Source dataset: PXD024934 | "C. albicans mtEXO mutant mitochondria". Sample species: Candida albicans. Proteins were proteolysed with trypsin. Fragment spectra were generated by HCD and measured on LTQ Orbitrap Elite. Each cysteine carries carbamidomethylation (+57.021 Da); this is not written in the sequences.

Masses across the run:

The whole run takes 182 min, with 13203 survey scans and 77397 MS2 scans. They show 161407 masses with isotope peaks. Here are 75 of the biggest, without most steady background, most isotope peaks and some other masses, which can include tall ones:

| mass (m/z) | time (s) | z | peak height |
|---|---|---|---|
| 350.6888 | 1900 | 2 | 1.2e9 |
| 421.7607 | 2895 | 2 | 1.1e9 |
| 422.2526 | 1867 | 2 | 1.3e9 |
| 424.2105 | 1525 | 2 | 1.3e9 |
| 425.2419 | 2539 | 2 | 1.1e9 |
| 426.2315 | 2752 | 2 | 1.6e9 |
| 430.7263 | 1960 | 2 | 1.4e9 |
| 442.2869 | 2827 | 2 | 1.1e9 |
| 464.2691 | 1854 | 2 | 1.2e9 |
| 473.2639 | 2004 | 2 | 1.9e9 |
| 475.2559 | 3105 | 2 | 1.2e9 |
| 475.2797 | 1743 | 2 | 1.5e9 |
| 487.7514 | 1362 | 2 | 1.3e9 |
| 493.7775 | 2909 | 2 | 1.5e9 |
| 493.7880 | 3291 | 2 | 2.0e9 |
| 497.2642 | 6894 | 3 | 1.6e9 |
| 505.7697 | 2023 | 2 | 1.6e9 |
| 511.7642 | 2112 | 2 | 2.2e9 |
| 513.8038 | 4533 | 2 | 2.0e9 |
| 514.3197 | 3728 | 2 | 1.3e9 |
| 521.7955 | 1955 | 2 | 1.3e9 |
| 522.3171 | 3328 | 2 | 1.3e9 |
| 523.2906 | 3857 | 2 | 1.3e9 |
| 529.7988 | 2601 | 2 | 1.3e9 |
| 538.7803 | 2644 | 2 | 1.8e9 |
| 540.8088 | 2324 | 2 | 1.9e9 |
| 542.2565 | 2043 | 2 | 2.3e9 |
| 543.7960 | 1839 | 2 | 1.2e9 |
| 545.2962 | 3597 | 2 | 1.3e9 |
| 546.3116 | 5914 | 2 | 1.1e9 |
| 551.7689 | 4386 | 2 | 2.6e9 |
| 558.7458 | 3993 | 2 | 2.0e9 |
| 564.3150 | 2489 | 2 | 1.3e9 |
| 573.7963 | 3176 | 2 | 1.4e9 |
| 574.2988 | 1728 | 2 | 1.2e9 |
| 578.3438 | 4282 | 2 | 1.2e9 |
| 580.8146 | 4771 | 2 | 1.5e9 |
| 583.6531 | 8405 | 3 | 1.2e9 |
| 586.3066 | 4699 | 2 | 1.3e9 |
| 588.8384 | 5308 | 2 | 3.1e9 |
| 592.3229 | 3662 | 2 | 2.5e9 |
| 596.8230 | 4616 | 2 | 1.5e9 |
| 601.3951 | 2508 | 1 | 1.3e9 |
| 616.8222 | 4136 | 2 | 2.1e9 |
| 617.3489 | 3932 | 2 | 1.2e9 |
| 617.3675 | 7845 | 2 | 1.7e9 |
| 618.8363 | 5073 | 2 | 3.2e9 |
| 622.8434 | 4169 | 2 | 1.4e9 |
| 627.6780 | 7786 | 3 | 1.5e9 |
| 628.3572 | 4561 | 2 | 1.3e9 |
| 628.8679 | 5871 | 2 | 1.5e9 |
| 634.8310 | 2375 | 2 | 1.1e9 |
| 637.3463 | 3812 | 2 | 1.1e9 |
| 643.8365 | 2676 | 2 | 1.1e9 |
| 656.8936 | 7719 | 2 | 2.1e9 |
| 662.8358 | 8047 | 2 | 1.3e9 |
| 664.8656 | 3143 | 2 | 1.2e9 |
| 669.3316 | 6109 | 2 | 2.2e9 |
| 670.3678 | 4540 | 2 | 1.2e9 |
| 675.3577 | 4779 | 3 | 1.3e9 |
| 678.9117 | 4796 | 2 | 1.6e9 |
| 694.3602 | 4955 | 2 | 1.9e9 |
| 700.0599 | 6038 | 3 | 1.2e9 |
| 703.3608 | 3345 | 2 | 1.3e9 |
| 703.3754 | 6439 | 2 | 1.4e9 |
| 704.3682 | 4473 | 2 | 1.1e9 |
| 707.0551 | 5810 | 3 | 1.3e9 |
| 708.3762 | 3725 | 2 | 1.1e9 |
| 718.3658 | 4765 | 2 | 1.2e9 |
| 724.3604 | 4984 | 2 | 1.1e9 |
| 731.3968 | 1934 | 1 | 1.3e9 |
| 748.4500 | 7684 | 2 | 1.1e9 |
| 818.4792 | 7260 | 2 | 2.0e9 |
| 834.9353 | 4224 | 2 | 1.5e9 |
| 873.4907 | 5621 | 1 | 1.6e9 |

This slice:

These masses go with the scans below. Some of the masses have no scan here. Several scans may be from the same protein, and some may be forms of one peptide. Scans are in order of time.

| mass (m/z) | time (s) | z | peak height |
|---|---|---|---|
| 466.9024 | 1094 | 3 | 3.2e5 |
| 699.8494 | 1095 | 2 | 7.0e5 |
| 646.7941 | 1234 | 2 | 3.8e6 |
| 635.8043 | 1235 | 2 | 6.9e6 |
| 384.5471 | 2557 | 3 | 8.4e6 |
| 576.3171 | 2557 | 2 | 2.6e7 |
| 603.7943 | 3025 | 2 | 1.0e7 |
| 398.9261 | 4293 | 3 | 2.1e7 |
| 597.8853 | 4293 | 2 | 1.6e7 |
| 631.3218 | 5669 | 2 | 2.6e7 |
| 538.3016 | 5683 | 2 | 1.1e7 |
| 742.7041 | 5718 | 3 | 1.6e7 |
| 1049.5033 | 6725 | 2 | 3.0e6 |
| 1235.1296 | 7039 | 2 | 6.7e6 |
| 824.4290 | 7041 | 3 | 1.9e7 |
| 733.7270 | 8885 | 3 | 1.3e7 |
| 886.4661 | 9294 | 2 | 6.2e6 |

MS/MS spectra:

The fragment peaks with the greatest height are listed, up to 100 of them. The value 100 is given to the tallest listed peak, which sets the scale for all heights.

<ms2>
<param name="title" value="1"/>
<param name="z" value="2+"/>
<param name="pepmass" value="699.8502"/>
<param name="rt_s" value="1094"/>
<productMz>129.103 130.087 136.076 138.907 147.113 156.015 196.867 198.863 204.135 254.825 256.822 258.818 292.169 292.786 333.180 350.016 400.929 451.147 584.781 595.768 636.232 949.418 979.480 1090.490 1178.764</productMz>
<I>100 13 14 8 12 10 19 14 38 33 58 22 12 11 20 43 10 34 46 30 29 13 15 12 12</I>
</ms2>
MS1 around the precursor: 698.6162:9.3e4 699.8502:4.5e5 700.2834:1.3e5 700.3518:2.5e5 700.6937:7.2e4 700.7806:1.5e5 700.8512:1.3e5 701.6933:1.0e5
Sequence: KYQANTSTTAEGK - probable
From: Nucleoporin NDC1 (CAALFM_C600560WA, A0A1D8PPE5)
Fragment ions: 129.103 (y1-18), 130.087 (y1-17), 136.076 (Y immonium), 147.113 (y1), 204.135 (y2), 292.169 (b2), 333.180 (y3), 979.480 (y10)

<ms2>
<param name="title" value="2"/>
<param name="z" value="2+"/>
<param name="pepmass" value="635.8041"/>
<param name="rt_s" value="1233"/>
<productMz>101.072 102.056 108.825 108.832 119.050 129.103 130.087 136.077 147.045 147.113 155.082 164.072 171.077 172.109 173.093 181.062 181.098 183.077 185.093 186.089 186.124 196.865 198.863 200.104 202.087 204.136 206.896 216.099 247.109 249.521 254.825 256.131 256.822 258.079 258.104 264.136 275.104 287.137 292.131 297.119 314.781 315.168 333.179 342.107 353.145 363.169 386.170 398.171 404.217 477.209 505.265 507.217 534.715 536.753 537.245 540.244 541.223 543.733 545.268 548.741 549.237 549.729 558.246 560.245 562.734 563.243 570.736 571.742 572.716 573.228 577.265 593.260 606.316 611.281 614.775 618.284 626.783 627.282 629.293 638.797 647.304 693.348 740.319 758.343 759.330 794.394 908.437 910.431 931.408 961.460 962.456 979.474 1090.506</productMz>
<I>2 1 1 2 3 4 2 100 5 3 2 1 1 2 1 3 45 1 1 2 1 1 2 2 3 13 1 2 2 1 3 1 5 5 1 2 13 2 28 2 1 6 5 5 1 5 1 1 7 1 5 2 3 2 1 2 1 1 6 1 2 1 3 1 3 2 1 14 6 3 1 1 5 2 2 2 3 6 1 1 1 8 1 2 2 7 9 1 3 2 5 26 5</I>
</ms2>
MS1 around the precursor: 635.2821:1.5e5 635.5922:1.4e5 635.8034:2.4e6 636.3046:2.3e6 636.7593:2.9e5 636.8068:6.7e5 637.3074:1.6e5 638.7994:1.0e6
Against scan 1, the neutral mass is about 128.09 Da lighter. The peaks in common include that scan's y1, y2, y3 and y10.
Sequence: YQANTSTTAEGK - secure
From: Nucleoporin NDC1 (CAALFM_C600560WA, A0A1D8PPE5)
Fragment ions: 101.072 (Q immonium), 102.056 (E immonium), 129.103 (y1-18), 130.087 (y1-17), 136.077 (Y immonium), 147.113 (y1), 155.082 (TA-18 internal), 172.109 (QA-28 internal), 173.093 (TA internal), 186.089 (AN internal), 186.124 (y2-18), 200.104 (QA internal), 204.136 (y2), 216.099 (NT internal), 264.136 (a2), 275.104 (b2-17), 287.137 (ANT internal), 292.131 (b2), 315.168 (y3-18), 333.179 (y3), 363.169 (b3), 404.217 (y4), 477.209 (b4), 505.265 (y5), 545.268 (y11-18(2+)), 560.245 (b5-18), 606.316 (y6), 693.348 (y7), 794.394 (y8), 908.437 (y9), 961.460 (y10-18), 962.456 (y10-17), 979.474 (y10), 1090.506 (y11-17)

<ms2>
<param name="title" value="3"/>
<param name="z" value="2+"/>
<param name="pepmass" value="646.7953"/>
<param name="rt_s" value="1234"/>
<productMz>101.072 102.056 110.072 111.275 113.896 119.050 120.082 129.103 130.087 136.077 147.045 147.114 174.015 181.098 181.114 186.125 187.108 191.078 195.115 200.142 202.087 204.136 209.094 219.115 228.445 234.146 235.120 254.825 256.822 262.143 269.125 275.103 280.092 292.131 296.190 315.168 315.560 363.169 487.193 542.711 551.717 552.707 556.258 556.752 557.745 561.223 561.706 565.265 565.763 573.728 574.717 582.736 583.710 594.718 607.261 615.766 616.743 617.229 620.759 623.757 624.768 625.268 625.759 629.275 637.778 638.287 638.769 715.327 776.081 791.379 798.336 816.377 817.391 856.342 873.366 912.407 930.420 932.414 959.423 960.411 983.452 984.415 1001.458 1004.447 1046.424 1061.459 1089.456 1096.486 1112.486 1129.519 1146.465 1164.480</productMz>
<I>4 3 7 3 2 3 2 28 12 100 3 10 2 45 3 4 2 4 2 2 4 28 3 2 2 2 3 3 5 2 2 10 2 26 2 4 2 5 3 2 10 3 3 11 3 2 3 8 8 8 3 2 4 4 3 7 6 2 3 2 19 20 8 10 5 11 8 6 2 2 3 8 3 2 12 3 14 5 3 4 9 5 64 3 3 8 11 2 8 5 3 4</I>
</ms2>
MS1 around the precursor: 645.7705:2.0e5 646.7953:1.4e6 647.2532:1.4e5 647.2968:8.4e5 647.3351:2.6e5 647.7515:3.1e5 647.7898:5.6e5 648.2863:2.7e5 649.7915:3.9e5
Against scan 2, this peptide measures about 21.98 Da heavier. Recurring here: scan 2's b2, b3, y1 and y2. Shifted by that mass: scan 2's y7 to 715.327, y8 to 816.377, y9 to 930.420, y10 to 1001.458.
Sequence: YQANTSTTAEGK, carrying a sodium ion in place of a proton (+21.982 Da) at an undetermined site - probable
From: Nucleoporin NDC1 (CAALFM_C600560WA, A0A1D8PPE5)
Fragment ions: 101.072 (Q immonium), 129.103 (y1-18), 130.087 (y1-17), 136.077 (Y immonium), 147.114 (y1), 186.125 (y2-18), 187.108 (y2-17), 204.136 (y2), 275.103 (b2-17), 280.092 (AE[Cation:Na]G internal), 292.131 (b2), 363.169 (b3), 556.258 (y11-18(2+)), 556.752 (y11-17(2+)), 565.265 (y11(2+)), 565.763 (y11(2+) 13C), 638.287 (parent-17(2+)), 715.327 (y7), 816.377 (y8), 912.407 (y9-18), 930.420 (y9), 983.452 (y10-18), 1001.458 (y10), 1061.459 (a10), 1089.456 (b10), 1112.486 (y11-17), 1129.519 (y11), 1146.465 (b11)

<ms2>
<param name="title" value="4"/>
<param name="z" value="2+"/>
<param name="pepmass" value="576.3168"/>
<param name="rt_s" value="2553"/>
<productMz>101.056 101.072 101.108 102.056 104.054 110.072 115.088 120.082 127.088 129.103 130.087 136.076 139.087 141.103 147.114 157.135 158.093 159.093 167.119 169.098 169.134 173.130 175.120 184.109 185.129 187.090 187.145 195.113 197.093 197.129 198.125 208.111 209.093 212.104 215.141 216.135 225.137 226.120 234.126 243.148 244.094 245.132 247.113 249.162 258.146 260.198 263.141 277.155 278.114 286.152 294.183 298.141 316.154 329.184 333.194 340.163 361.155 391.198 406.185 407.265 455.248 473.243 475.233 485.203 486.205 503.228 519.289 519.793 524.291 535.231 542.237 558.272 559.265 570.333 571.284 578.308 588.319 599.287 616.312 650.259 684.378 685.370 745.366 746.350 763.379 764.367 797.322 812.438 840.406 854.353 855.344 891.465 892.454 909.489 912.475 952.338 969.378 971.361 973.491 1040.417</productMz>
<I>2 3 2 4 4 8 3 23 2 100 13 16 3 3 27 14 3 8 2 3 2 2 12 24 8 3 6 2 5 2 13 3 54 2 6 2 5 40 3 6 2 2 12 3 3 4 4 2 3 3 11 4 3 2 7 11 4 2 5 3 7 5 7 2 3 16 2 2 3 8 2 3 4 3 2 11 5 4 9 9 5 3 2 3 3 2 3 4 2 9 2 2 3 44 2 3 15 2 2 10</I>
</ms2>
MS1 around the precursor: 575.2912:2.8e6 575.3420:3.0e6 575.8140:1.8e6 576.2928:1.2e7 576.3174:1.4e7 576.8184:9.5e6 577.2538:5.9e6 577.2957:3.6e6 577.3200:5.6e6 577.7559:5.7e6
Sequence: NKPQNYLFK - secure
From: Nucleoporin NDC1 (CAALFM_C600560WA, A0A1D8PPE5)
Fragment ions: 101.072 (Q immonium), 101.108 (K immonium), 120.082 (F immonium), 129.103 (y1-18), 130.087 (y1-17), 136.076 (Y immonium), 147.114 (y1), 225.137 (b2-18), 226.120 (b2-17), 243.148 (b2), 277.155 (y2-17), 294.183 (y2), 340.163 (PQN internal), 391.198 (NYL internal), 407.265 (y3), 455.248 (y7(2+)), 503.228 (PQNY internal), 570.333 (y4), 616.312 (PQNYL internal), 684.378 (y5), 745.366 (b6), 763.379 (PQNYLF internal), 812.438 (y6), 892.454 (y7-17), 909.489 (y7)

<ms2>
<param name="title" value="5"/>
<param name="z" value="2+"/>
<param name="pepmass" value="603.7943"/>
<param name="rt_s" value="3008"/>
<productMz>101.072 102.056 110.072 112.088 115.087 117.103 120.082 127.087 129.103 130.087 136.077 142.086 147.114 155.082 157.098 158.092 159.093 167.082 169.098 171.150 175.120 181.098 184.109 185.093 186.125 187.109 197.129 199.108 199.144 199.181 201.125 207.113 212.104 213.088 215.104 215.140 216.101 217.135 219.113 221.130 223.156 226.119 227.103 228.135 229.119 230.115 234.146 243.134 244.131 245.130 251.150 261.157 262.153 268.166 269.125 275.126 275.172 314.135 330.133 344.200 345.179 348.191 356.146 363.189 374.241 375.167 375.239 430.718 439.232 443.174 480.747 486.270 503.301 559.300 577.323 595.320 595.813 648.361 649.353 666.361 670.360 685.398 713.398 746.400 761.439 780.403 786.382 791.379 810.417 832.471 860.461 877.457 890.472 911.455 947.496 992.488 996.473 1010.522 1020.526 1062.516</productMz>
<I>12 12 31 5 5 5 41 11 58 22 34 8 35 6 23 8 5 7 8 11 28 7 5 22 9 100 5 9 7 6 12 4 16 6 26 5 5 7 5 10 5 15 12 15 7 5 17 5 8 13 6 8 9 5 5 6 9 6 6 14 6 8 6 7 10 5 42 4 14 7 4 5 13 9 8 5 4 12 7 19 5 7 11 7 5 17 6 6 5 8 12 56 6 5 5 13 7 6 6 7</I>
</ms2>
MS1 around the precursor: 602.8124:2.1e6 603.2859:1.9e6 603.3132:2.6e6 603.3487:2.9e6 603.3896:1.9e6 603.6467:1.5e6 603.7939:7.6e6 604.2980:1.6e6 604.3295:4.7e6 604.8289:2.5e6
Sequence: DVDPNYQLSR - secure
From: Nucleoporin NDC1 (CAALFM_C600560WA, A0A1D8PPE5)
Fragment ions: 101.072 (Q immonium), 112.088 (R-17 immonium), 136.077 (Y immonium), 158.092 (y1-17), 175.120 (y1), 187.109 (a2), 215.104 (b2), 245.130 (y2-17), 262.153 (y2), 330.133 (b3), 375.167 (PNY internal), 375.239 (y3), 430.718 (y7-17(2+)), 439.232 (y7(2+)), 486.270 (y4-17), 503.301 (y4), 648.361 (y5-18), 666.361 (y5), 780.403 (y6), 877.457 (y7), 992.488 (y8)

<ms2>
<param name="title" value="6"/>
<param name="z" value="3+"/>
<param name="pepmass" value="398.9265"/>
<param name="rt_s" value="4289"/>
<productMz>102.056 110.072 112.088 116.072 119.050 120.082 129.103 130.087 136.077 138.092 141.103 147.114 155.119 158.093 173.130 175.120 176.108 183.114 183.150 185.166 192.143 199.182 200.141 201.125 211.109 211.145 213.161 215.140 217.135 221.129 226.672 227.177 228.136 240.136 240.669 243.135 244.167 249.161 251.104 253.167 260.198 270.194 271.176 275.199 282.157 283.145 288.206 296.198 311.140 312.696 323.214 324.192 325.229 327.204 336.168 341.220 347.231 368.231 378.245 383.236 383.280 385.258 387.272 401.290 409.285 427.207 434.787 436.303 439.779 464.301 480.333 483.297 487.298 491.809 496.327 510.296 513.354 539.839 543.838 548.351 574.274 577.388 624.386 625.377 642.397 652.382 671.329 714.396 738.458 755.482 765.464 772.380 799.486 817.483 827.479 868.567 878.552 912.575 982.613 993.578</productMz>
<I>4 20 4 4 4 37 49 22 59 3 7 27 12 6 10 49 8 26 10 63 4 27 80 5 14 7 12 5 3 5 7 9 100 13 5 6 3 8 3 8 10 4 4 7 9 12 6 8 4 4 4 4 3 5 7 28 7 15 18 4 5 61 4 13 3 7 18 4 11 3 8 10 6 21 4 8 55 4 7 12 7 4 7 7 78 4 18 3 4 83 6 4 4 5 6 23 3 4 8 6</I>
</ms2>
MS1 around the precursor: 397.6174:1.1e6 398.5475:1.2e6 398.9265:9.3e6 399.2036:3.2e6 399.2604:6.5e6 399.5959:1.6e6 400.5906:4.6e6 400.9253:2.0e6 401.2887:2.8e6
Sequence: VLNLLEKPIR - secure
From: Nucleoporin NDC1 (CAALFM_C600560WA, A0A1D8PPE5)
Fragment ions: 102.056 (E immonium), 112.088 (R-17 immonium), 158.093 (y1-17), 175.120 (y1), 185.166 (a2), 213.161 (b2), 270.194 (y2-18), 271.176 (y2-17), 288.206 (y2), 312.696 (y5-18(2+)), 327.204 (b3), 341.220 (LNL internal), 368.231 (y3-17), 378.245 (y6(2+)), 385.258 (y3), 434.787 (y7(2+)), 483.297 (y8-17(2+)), 491.809 (y8(2+)), 496.327 (y4-17), 513.354 (y4), 539.839 (y9-17(2+)), 548.351 (y9(2+)), 624.386 (y5-18), 642.397 (y5), 738.458 (y6-17), 755.482 (y6), 868.567 (y7), 982.613 (y8)

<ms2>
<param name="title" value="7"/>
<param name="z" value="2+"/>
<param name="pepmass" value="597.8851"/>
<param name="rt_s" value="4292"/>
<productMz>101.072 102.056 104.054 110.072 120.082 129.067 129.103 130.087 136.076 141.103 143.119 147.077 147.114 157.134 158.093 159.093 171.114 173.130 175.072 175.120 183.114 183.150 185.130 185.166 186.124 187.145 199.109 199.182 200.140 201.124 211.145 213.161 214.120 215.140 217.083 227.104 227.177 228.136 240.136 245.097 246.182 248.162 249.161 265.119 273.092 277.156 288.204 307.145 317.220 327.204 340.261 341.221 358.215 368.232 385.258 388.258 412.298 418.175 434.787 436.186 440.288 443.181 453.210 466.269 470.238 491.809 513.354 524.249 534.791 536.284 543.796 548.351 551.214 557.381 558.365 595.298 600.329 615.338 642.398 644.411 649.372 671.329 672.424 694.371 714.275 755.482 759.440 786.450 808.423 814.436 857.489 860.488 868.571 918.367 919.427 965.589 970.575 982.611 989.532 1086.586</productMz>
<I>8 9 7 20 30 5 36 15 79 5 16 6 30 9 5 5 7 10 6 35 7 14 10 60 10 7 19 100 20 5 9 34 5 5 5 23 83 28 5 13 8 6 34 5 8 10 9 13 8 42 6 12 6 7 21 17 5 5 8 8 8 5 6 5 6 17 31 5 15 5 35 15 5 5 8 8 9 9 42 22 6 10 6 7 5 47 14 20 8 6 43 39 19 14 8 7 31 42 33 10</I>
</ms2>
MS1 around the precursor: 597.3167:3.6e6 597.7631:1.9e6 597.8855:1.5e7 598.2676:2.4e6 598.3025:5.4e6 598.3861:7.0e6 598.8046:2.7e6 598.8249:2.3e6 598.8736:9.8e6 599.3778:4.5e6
The same neutral mass as scan 6, in a different charge state and at about the same time. The peaks in common include scan 6's y4, y5, y6, y7, y7(2+), y8, y8(2+) and y9(2+).
Sequence: VLNLLEKPIR - secure
From: Nucleoporin NDC1 (CAALFM_C600560WA, A0A1D8PPE5)
Fragment ions: 102.056 (E immonium), 158.093 (y1-17), 175.120 (y1), 185.166 (a2), 213.161 (b2), 288.204 (y2), 327.204 (b3), 341.221 (LNL internal), 368.232 (y3-17), 385.258 (y3), 434.787 (y7(2+)), 440.288 (b4), 491.809 (y8(2+)), 513.354 (y4), 548.351 (y9(2+)), 642.398 (y5), 755.482 (y6), 868.571 (y7), 965.589 (y8-17), 982.611 (y8)

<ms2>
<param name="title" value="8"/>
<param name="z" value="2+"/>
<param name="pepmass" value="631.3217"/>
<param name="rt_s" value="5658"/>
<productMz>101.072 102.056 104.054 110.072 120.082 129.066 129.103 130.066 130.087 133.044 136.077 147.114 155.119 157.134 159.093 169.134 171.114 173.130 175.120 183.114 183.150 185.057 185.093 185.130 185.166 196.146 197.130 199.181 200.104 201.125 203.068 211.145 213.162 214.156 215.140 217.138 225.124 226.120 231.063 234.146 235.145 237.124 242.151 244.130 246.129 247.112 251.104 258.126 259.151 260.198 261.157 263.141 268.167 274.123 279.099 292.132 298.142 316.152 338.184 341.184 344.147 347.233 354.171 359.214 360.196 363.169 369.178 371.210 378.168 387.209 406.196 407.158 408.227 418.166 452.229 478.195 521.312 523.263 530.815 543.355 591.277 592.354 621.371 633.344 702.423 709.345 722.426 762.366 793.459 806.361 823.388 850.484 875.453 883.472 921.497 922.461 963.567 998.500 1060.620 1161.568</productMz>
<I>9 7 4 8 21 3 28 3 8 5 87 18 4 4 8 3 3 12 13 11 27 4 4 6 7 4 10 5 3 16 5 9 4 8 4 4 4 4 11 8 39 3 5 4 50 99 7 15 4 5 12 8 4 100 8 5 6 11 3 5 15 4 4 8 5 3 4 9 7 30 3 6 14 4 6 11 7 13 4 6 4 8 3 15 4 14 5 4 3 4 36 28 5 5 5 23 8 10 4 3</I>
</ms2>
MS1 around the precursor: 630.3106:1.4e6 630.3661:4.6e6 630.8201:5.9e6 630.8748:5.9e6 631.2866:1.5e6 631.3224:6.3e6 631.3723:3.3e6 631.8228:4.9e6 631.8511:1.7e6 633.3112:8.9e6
Sequence: VYDYQALFNK selected as M+1 - secure
From: Nucleoporin NDC1 (CAALFM_C600560WA, A0A1D8PPE5)
Fragment ions: 101.072 (Q immonium), 120.082 (F immonium), 129.103 (y1-18), 130.087 (y1-17), 136.077 (Y immonium), 147.114 (y1), 235.145 (a2), 244.130 (y2-17), 261.157 (y2), 263.141 (b2), 363.169 (YQA internal), 378.168 (b3), 407.158 (DYQ internal), 408.227 (y3), 478.195 (DYQA internal), 521.312 (y4), 592.354 (y5), 883.472 (y7), 998.500 (y8), 1161.568 (y9)

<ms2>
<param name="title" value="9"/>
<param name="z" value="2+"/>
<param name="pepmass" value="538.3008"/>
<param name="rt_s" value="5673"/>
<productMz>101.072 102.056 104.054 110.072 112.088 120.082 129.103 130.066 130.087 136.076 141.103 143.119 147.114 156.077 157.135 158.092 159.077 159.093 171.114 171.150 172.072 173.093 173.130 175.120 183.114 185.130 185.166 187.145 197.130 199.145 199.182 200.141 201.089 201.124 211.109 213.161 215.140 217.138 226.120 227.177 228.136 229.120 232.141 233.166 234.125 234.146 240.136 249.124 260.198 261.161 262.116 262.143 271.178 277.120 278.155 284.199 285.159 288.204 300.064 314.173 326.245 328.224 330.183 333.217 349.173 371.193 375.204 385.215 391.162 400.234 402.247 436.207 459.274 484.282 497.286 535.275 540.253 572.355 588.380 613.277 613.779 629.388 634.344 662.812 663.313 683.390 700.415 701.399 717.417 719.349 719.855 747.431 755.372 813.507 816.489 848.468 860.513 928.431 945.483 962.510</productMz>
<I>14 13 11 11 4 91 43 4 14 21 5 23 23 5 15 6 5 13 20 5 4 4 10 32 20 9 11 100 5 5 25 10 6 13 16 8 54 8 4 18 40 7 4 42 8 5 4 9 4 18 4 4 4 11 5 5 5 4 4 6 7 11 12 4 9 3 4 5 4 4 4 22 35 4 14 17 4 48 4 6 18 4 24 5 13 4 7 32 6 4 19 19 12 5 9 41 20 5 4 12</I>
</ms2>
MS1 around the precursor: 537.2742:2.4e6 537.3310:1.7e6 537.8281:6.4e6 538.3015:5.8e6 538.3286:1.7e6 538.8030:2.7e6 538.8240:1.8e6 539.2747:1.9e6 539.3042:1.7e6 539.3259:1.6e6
Sequence: LNFEIGNIR - secure
From: Nucleoporin NDC1 (CAALFM_C600560WA, A0A1D8PPE5)
Fragment ions: 102.056 (E immonium), 112.088 (R-17 immonium), 120.082 (F immonium), 158.092 (y1-17), 175.120 (y1), 200.141 (a2), 211.109 (b2-17), 228.136 (b2), 271.178 (y2-17), 285.159 (IGN internal), 288.204 (y2), 375.204 (b3), 391.162 (NFE internal), 402.247 (y3), 459.274 (y4), 572.355 (y5), 683.390 (y6-18), 701.399 (y6), 848.468 (y7), 945.483 (y8-17), 962.510 (y8)
Likely interfering peptide: TLLIVVSSDK [z=2] - 147.114 (y1), 215.140 (b2), 262.143 (y2), 328.224 (b3), 349.173 (y3), 436.207 (y4), 535.275 (y5), 634.344 (y6), 747.431 (y7), 813.507 (b8), 860.513 (y8)

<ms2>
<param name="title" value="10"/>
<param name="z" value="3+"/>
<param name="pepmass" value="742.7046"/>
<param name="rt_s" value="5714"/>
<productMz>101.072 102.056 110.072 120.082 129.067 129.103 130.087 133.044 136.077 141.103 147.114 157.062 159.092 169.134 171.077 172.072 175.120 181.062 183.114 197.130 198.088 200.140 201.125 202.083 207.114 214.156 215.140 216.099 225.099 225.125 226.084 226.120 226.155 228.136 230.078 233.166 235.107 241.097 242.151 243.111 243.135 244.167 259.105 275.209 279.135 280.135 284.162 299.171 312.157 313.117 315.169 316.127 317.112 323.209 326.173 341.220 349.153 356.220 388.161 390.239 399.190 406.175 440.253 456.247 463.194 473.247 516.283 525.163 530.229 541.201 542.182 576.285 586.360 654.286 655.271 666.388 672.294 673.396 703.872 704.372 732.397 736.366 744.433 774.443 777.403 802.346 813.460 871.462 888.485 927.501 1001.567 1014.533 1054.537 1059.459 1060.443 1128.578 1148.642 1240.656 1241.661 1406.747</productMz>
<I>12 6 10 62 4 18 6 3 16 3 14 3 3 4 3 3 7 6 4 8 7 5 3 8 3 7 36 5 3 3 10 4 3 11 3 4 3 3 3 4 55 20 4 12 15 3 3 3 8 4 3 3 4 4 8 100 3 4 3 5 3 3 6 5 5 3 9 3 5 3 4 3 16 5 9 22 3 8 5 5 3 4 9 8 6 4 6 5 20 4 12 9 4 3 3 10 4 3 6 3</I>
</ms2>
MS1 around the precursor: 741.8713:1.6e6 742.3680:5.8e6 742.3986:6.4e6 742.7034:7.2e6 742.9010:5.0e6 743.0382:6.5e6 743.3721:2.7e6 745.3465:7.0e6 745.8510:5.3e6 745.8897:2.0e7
Sequence: QNSDNLFGNSFINTSPVDKK selected as M+1 - secure
From: Nucleoporin NDC1 (CAALFM_C600560WA, A0A1D8PPE5)
Fragment ions: 101.072 (a1), 120.082 (F immonium), 129.103 (y1-18), 130.087 (y1-17), 147.114 (y1), 225.099 (b2-18), 226.084 (b2-17), 241.097 (GNS-18 internal), 243.111 (b2), 259.105 (GNS internal), 275.209 (y2), 284.162 (SPV internal), 312.157 (PVD internal), 313.117 (b3-17), 317.112 (NSD internal), 349.153 (NSF internal), 390.239 (y3), 399.190 (SPVD internal), 406.175 (FGNS internal), 440.253 (PVDK internal), 541.201 (b5-18), 542.182 (b5-17), 586.360 (y5), 654.286 (b6-18), 655.271 (b6-17), 672.294 (b6), 673.396 (y6), 703.872 (y13(2+)), 704.372 (y13(2+) 13C), 736.366 (parent-18(3+)), 774.443 (y7), 777.403 (y14(2+)), 802.346 (b7-17), 871.462 (y8-17), 888.485 (y8), 1001.567 (y9), 1059.459 (b10-18), 1060.443 (b10-17), 1148.642 (y10), 1406.747 (y13)

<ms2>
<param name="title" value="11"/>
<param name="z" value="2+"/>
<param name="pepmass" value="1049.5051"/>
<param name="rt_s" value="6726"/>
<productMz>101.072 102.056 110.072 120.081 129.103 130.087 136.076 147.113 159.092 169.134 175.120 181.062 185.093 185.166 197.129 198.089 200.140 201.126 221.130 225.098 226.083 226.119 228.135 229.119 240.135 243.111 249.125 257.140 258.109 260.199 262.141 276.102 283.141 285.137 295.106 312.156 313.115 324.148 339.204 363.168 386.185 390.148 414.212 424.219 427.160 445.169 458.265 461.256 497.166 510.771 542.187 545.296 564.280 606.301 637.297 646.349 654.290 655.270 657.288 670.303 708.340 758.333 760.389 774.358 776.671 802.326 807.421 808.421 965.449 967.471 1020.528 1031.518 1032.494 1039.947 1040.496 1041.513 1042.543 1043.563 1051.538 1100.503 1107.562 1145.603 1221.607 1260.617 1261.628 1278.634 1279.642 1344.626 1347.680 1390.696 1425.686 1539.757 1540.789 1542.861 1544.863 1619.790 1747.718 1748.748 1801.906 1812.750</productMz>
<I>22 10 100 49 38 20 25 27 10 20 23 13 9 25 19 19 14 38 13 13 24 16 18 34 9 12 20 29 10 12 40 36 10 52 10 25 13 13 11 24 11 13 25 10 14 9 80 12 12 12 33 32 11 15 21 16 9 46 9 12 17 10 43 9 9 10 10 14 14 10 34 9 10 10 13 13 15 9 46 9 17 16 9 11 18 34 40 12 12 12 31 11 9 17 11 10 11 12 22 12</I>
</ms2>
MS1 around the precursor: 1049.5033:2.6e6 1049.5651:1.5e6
Sequence: QNSDNLFGNSFINTSPVDK selected as M+1 - secure
From: Nucleoporin NDC1 (CAALFM_C600560WA, A0A1D8PPE5)
Fragment ions: 101.072 (a1), 120.081 (F immonium), 129.103 (y1-18), 130.087 (y1-17), 147.113 (y1), 225.098 (b2-18), 226.083 (b2-17), 243.111 (b2), 262.141 (y2), 312.156 (PVD internal), 313.115 (b3-17), 427.160 (b4-18), 445.169 (b4), 458.265 (y4), 510.771 (y9(2+)), 542.187 (b5-17), 545.296 (y5), 646.349 (y6), 654.290 (b6-18), 655.270 (b6-17), 760.389 (y7), 802.326 (b7-17), 1020.528 (y9), 1040.496 (parent-17(2+)), 1107.562 (y10), 1221.607 (y11), 1260.617 (y12-18), 1261.628 (y12-17), 1278.634 (y12), 1279.642 (y12 13C), 1425.686 (y13)

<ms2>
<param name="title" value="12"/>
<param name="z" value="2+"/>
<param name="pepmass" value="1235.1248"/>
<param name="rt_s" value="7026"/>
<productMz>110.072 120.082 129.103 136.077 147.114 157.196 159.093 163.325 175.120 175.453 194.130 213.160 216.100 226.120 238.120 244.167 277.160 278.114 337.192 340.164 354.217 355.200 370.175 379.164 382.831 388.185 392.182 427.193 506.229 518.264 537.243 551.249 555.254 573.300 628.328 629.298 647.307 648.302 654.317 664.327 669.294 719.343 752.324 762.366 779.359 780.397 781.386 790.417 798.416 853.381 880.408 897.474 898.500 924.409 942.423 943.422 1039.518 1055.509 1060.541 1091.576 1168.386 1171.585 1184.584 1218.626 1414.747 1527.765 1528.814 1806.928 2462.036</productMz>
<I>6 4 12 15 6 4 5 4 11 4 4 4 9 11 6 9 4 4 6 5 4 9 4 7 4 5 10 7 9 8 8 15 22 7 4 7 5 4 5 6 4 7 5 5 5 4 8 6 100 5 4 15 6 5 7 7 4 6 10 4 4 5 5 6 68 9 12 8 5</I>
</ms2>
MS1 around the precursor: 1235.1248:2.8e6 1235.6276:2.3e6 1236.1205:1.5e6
Sequence: ATTNYIDYLPASVYVPQNSQPK - secure
From: Nucleoporin NDC1 (CAALFM_C600560WA, A0A1D8PPE5)
Fragment ions: 129.103 (y1-18), 136.077 (Y immonium), 147.114 (y1), 216.100 (TN internal), 226.120 (PQ internal), 244.167 (y2), 278.114 (NY internal), 340.164 (PQN internal), 354.217 (y3-18), 355.200 (y3-17), 370.175 (b4-18), 379.164 (TNY internal), 388.185 (b4), 392.182 (YID internal), 427.193 (PQNS internal), 506.229 (NYID internal), 518.264 (PASVY internal), 551.249 (b5), 555.254 (PQNSQ internal), 573.300 (y5), 647.307 (b6-17), 664.327 (b6), 779.359 (b7), 780.397 (y7-18), 781.386 (y7-17), 798.416 (y7), 897.474 (y8), 924.409 (b8-18), 942.423 (b8), 943.422 (b8 13C), 1055.509 (b9), 1060.541 (y9), 1414.747 (y13)

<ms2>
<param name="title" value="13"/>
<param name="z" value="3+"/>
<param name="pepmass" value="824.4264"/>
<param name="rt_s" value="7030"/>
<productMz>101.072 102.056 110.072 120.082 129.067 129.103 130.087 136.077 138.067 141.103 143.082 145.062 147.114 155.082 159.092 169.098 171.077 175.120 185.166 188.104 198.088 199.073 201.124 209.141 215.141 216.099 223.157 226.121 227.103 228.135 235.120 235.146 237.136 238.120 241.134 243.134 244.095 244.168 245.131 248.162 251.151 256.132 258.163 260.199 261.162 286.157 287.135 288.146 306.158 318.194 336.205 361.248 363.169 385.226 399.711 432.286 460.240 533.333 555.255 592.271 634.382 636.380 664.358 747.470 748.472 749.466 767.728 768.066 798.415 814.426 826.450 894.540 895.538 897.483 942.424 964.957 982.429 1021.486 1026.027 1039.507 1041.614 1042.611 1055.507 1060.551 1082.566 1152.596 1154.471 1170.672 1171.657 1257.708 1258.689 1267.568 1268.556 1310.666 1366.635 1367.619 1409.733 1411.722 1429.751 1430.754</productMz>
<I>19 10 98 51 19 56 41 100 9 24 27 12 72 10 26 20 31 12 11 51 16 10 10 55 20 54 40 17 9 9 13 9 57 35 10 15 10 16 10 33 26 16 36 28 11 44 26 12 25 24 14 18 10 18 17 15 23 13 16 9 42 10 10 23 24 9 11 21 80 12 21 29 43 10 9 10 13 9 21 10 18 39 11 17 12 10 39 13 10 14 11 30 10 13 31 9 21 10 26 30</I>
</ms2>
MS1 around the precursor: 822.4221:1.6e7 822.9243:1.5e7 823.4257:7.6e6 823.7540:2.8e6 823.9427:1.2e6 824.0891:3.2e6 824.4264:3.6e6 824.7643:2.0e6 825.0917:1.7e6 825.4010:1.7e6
Sequence: ATTNYIDYLPASVYVPQNSQPK selected as M+2 - probable
From: Nucleoporin NDC1 (CAALFM_C600560WA, A0A1D8PPE5)
Fragment ions: 101.072 (Q immonium), 129.103 (y1-18), 130.087 (y1-17), 136.077 (Y immonium), 147.114 (y1), 155.082 (b2-18), 244.168 (y2), 256.132 (b3-18), 399.711 (y7(2+)), 798.415 (y7), 897.483 (y8), 942.424 (b8), 1055.507 (b9), 1060.551 (y9)

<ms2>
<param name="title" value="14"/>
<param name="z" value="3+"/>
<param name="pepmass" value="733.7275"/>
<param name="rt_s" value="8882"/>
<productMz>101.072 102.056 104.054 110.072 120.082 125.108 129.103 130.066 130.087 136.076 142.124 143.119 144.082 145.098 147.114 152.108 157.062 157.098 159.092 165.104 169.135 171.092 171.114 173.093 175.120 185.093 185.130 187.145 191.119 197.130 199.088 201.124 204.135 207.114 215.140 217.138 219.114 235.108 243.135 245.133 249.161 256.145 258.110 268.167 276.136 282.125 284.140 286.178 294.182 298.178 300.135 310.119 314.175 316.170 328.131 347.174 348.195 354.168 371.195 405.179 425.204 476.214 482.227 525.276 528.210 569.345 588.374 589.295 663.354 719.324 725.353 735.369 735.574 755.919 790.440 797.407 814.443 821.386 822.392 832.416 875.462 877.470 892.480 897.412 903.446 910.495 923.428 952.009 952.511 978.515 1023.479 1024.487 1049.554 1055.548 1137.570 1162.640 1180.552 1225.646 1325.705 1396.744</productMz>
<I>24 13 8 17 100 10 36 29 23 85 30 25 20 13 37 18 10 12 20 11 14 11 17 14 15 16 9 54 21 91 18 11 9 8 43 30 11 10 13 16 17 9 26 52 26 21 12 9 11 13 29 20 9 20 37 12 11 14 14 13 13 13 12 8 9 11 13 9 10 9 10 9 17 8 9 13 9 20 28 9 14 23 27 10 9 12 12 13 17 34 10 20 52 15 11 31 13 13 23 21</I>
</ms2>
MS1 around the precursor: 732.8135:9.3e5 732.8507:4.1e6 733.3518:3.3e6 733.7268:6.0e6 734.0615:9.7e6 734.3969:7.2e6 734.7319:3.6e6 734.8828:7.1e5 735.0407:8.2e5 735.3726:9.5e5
Sequence: LTAFQELAYLATSSDKEALK - secure
From: Nucleoporin NDC1 (CAALFM_C600560WA, A0A1D8PPE5)
Fragment ions: 101.072 (Q immonium), 102.056 (E immonium), 120.082 (F immonium), 129.103 (y1-18), 130.087 (y1-17), 136.076 (Y immonium), 147.114 (y1), 187.145 (a2), 197.130 (b2-18), 215.140 (b2), 268.167 (b3-18), 286.178 (b3), 314.175 (ELA internal), 347.174 (AFQ internal), 348.195 (LAY internal), 371.195 (QEL internal), 405.179 (FQE internal), 476.214 (AFQE internal), 525.276 (y10(2+)), 588.374 (y5), 663.354 (y12(2+)), 790.440 (y7), 875.462 (y16-17(2+)), 877.470 (y8), 978.515 (y9), 1049.554 (y10), 1162.640 (y11), 1325.705 (y12), 1396.744 (y13)

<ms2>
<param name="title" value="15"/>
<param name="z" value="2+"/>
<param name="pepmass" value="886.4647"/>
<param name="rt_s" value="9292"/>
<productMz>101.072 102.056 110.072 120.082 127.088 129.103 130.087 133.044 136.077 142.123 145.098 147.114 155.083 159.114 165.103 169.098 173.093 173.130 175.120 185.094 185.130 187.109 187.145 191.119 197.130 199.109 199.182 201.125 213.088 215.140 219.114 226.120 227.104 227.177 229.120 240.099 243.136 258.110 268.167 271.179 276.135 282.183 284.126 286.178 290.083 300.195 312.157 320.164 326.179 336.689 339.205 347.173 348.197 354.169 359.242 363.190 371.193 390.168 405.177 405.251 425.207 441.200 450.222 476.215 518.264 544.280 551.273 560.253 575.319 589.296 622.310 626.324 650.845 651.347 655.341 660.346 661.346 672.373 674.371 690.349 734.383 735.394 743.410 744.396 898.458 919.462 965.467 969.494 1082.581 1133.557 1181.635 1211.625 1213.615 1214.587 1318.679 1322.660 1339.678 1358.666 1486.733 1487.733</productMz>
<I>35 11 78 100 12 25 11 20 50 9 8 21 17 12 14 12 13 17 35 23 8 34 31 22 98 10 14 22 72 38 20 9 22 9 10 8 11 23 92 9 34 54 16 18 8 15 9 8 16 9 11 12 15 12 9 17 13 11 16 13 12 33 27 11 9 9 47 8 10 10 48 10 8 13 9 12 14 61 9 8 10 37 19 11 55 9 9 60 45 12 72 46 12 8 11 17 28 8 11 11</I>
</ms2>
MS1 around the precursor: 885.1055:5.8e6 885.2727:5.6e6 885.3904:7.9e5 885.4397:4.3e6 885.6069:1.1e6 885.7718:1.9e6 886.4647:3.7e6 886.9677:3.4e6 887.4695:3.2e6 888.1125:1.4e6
Sequence: none found

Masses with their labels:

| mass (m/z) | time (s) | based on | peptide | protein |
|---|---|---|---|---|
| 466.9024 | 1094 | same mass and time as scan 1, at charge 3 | KYQANTSTTAEGK | Nucleoporin NDC1 (A0A1D8PPE5) |
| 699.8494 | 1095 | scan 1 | KYQANTSTTAEGK | Nucleoporin NDC1 (A0A1D8PPE5) |
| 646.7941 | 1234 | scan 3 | YQANTSTTAEGK, carrying a sodium ion in place of a proton (+21.982 Da) at an undetermined site | Nucleoporin NDC1 (A0A1D8PPE5) |
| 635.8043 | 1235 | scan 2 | YQANTSTTAEGK | Nucleoporin NDC1 (A0A1D8PPE5) |
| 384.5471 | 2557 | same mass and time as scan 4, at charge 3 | NKPQNYLFK | Nucleoporin NDC1 (A0A1D8PPE5) |
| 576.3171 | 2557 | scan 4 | NKPQNYLFK | Nucleoporin NDC1 (A0A1D8PPE5) |
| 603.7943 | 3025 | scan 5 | DVDPNYQLSR | Nucleoporin NDC1 (A0A1D8PPE5) |
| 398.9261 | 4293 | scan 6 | VLNLLEKPIR | Nucleoporin NDC1 (A0A1D8PPE5) |
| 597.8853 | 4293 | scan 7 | VLNLLEKPIR | Nucleoporin NDC1 (A0A1D8PPE5) |
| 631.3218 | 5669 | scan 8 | VYDYQALFNK selected as M+1 | Nucleoporin NDC1 (A0A1D8PPE5) |
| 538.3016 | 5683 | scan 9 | LNFEIGNIR | Nucleoporin NDC1 (A0A1D8PPE5) |
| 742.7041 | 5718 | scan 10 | QNSDNLFGNSFINTSPVDKK selected as M+1 | Nucleoporin NDC1 (A0A1D8PPE5) |
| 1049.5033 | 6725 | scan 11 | QNSDNLFGNSFINTSPVDK selected as M+1 | Nucleoporin NDC1 (A0A1D8PPE5) |
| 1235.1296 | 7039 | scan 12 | ATTNYIDYLPASVYVPQNSQPK | Nucleoporin NDC1 (A0A1D8PPE5) |
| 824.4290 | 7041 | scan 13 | ATTNYIDYLPASVYVPQNSQPK selected as M+2 | Nucleoporin NDC1 (A0A1D8PPE5) |
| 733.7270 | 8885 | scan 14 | LTAFQELAYLATSSDKEALK | Nucleoporin NDC1 (A0A1D8PPE5) |
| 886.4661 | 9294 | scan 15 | unlabelled | - |

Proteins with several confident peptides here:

- Scans 1, 2, 3, 4, 5, 6, 7, 8, 9, 10, 11, 12, 13 and 14: 11 peptides of Nucleoporin NDC1 (CAALFM_C600560WA, A0A1D8PPE5). These scans cover residues 11-20, 188-205, 317-346, 411-430, 437-449 and 565-596 of its 662 residues.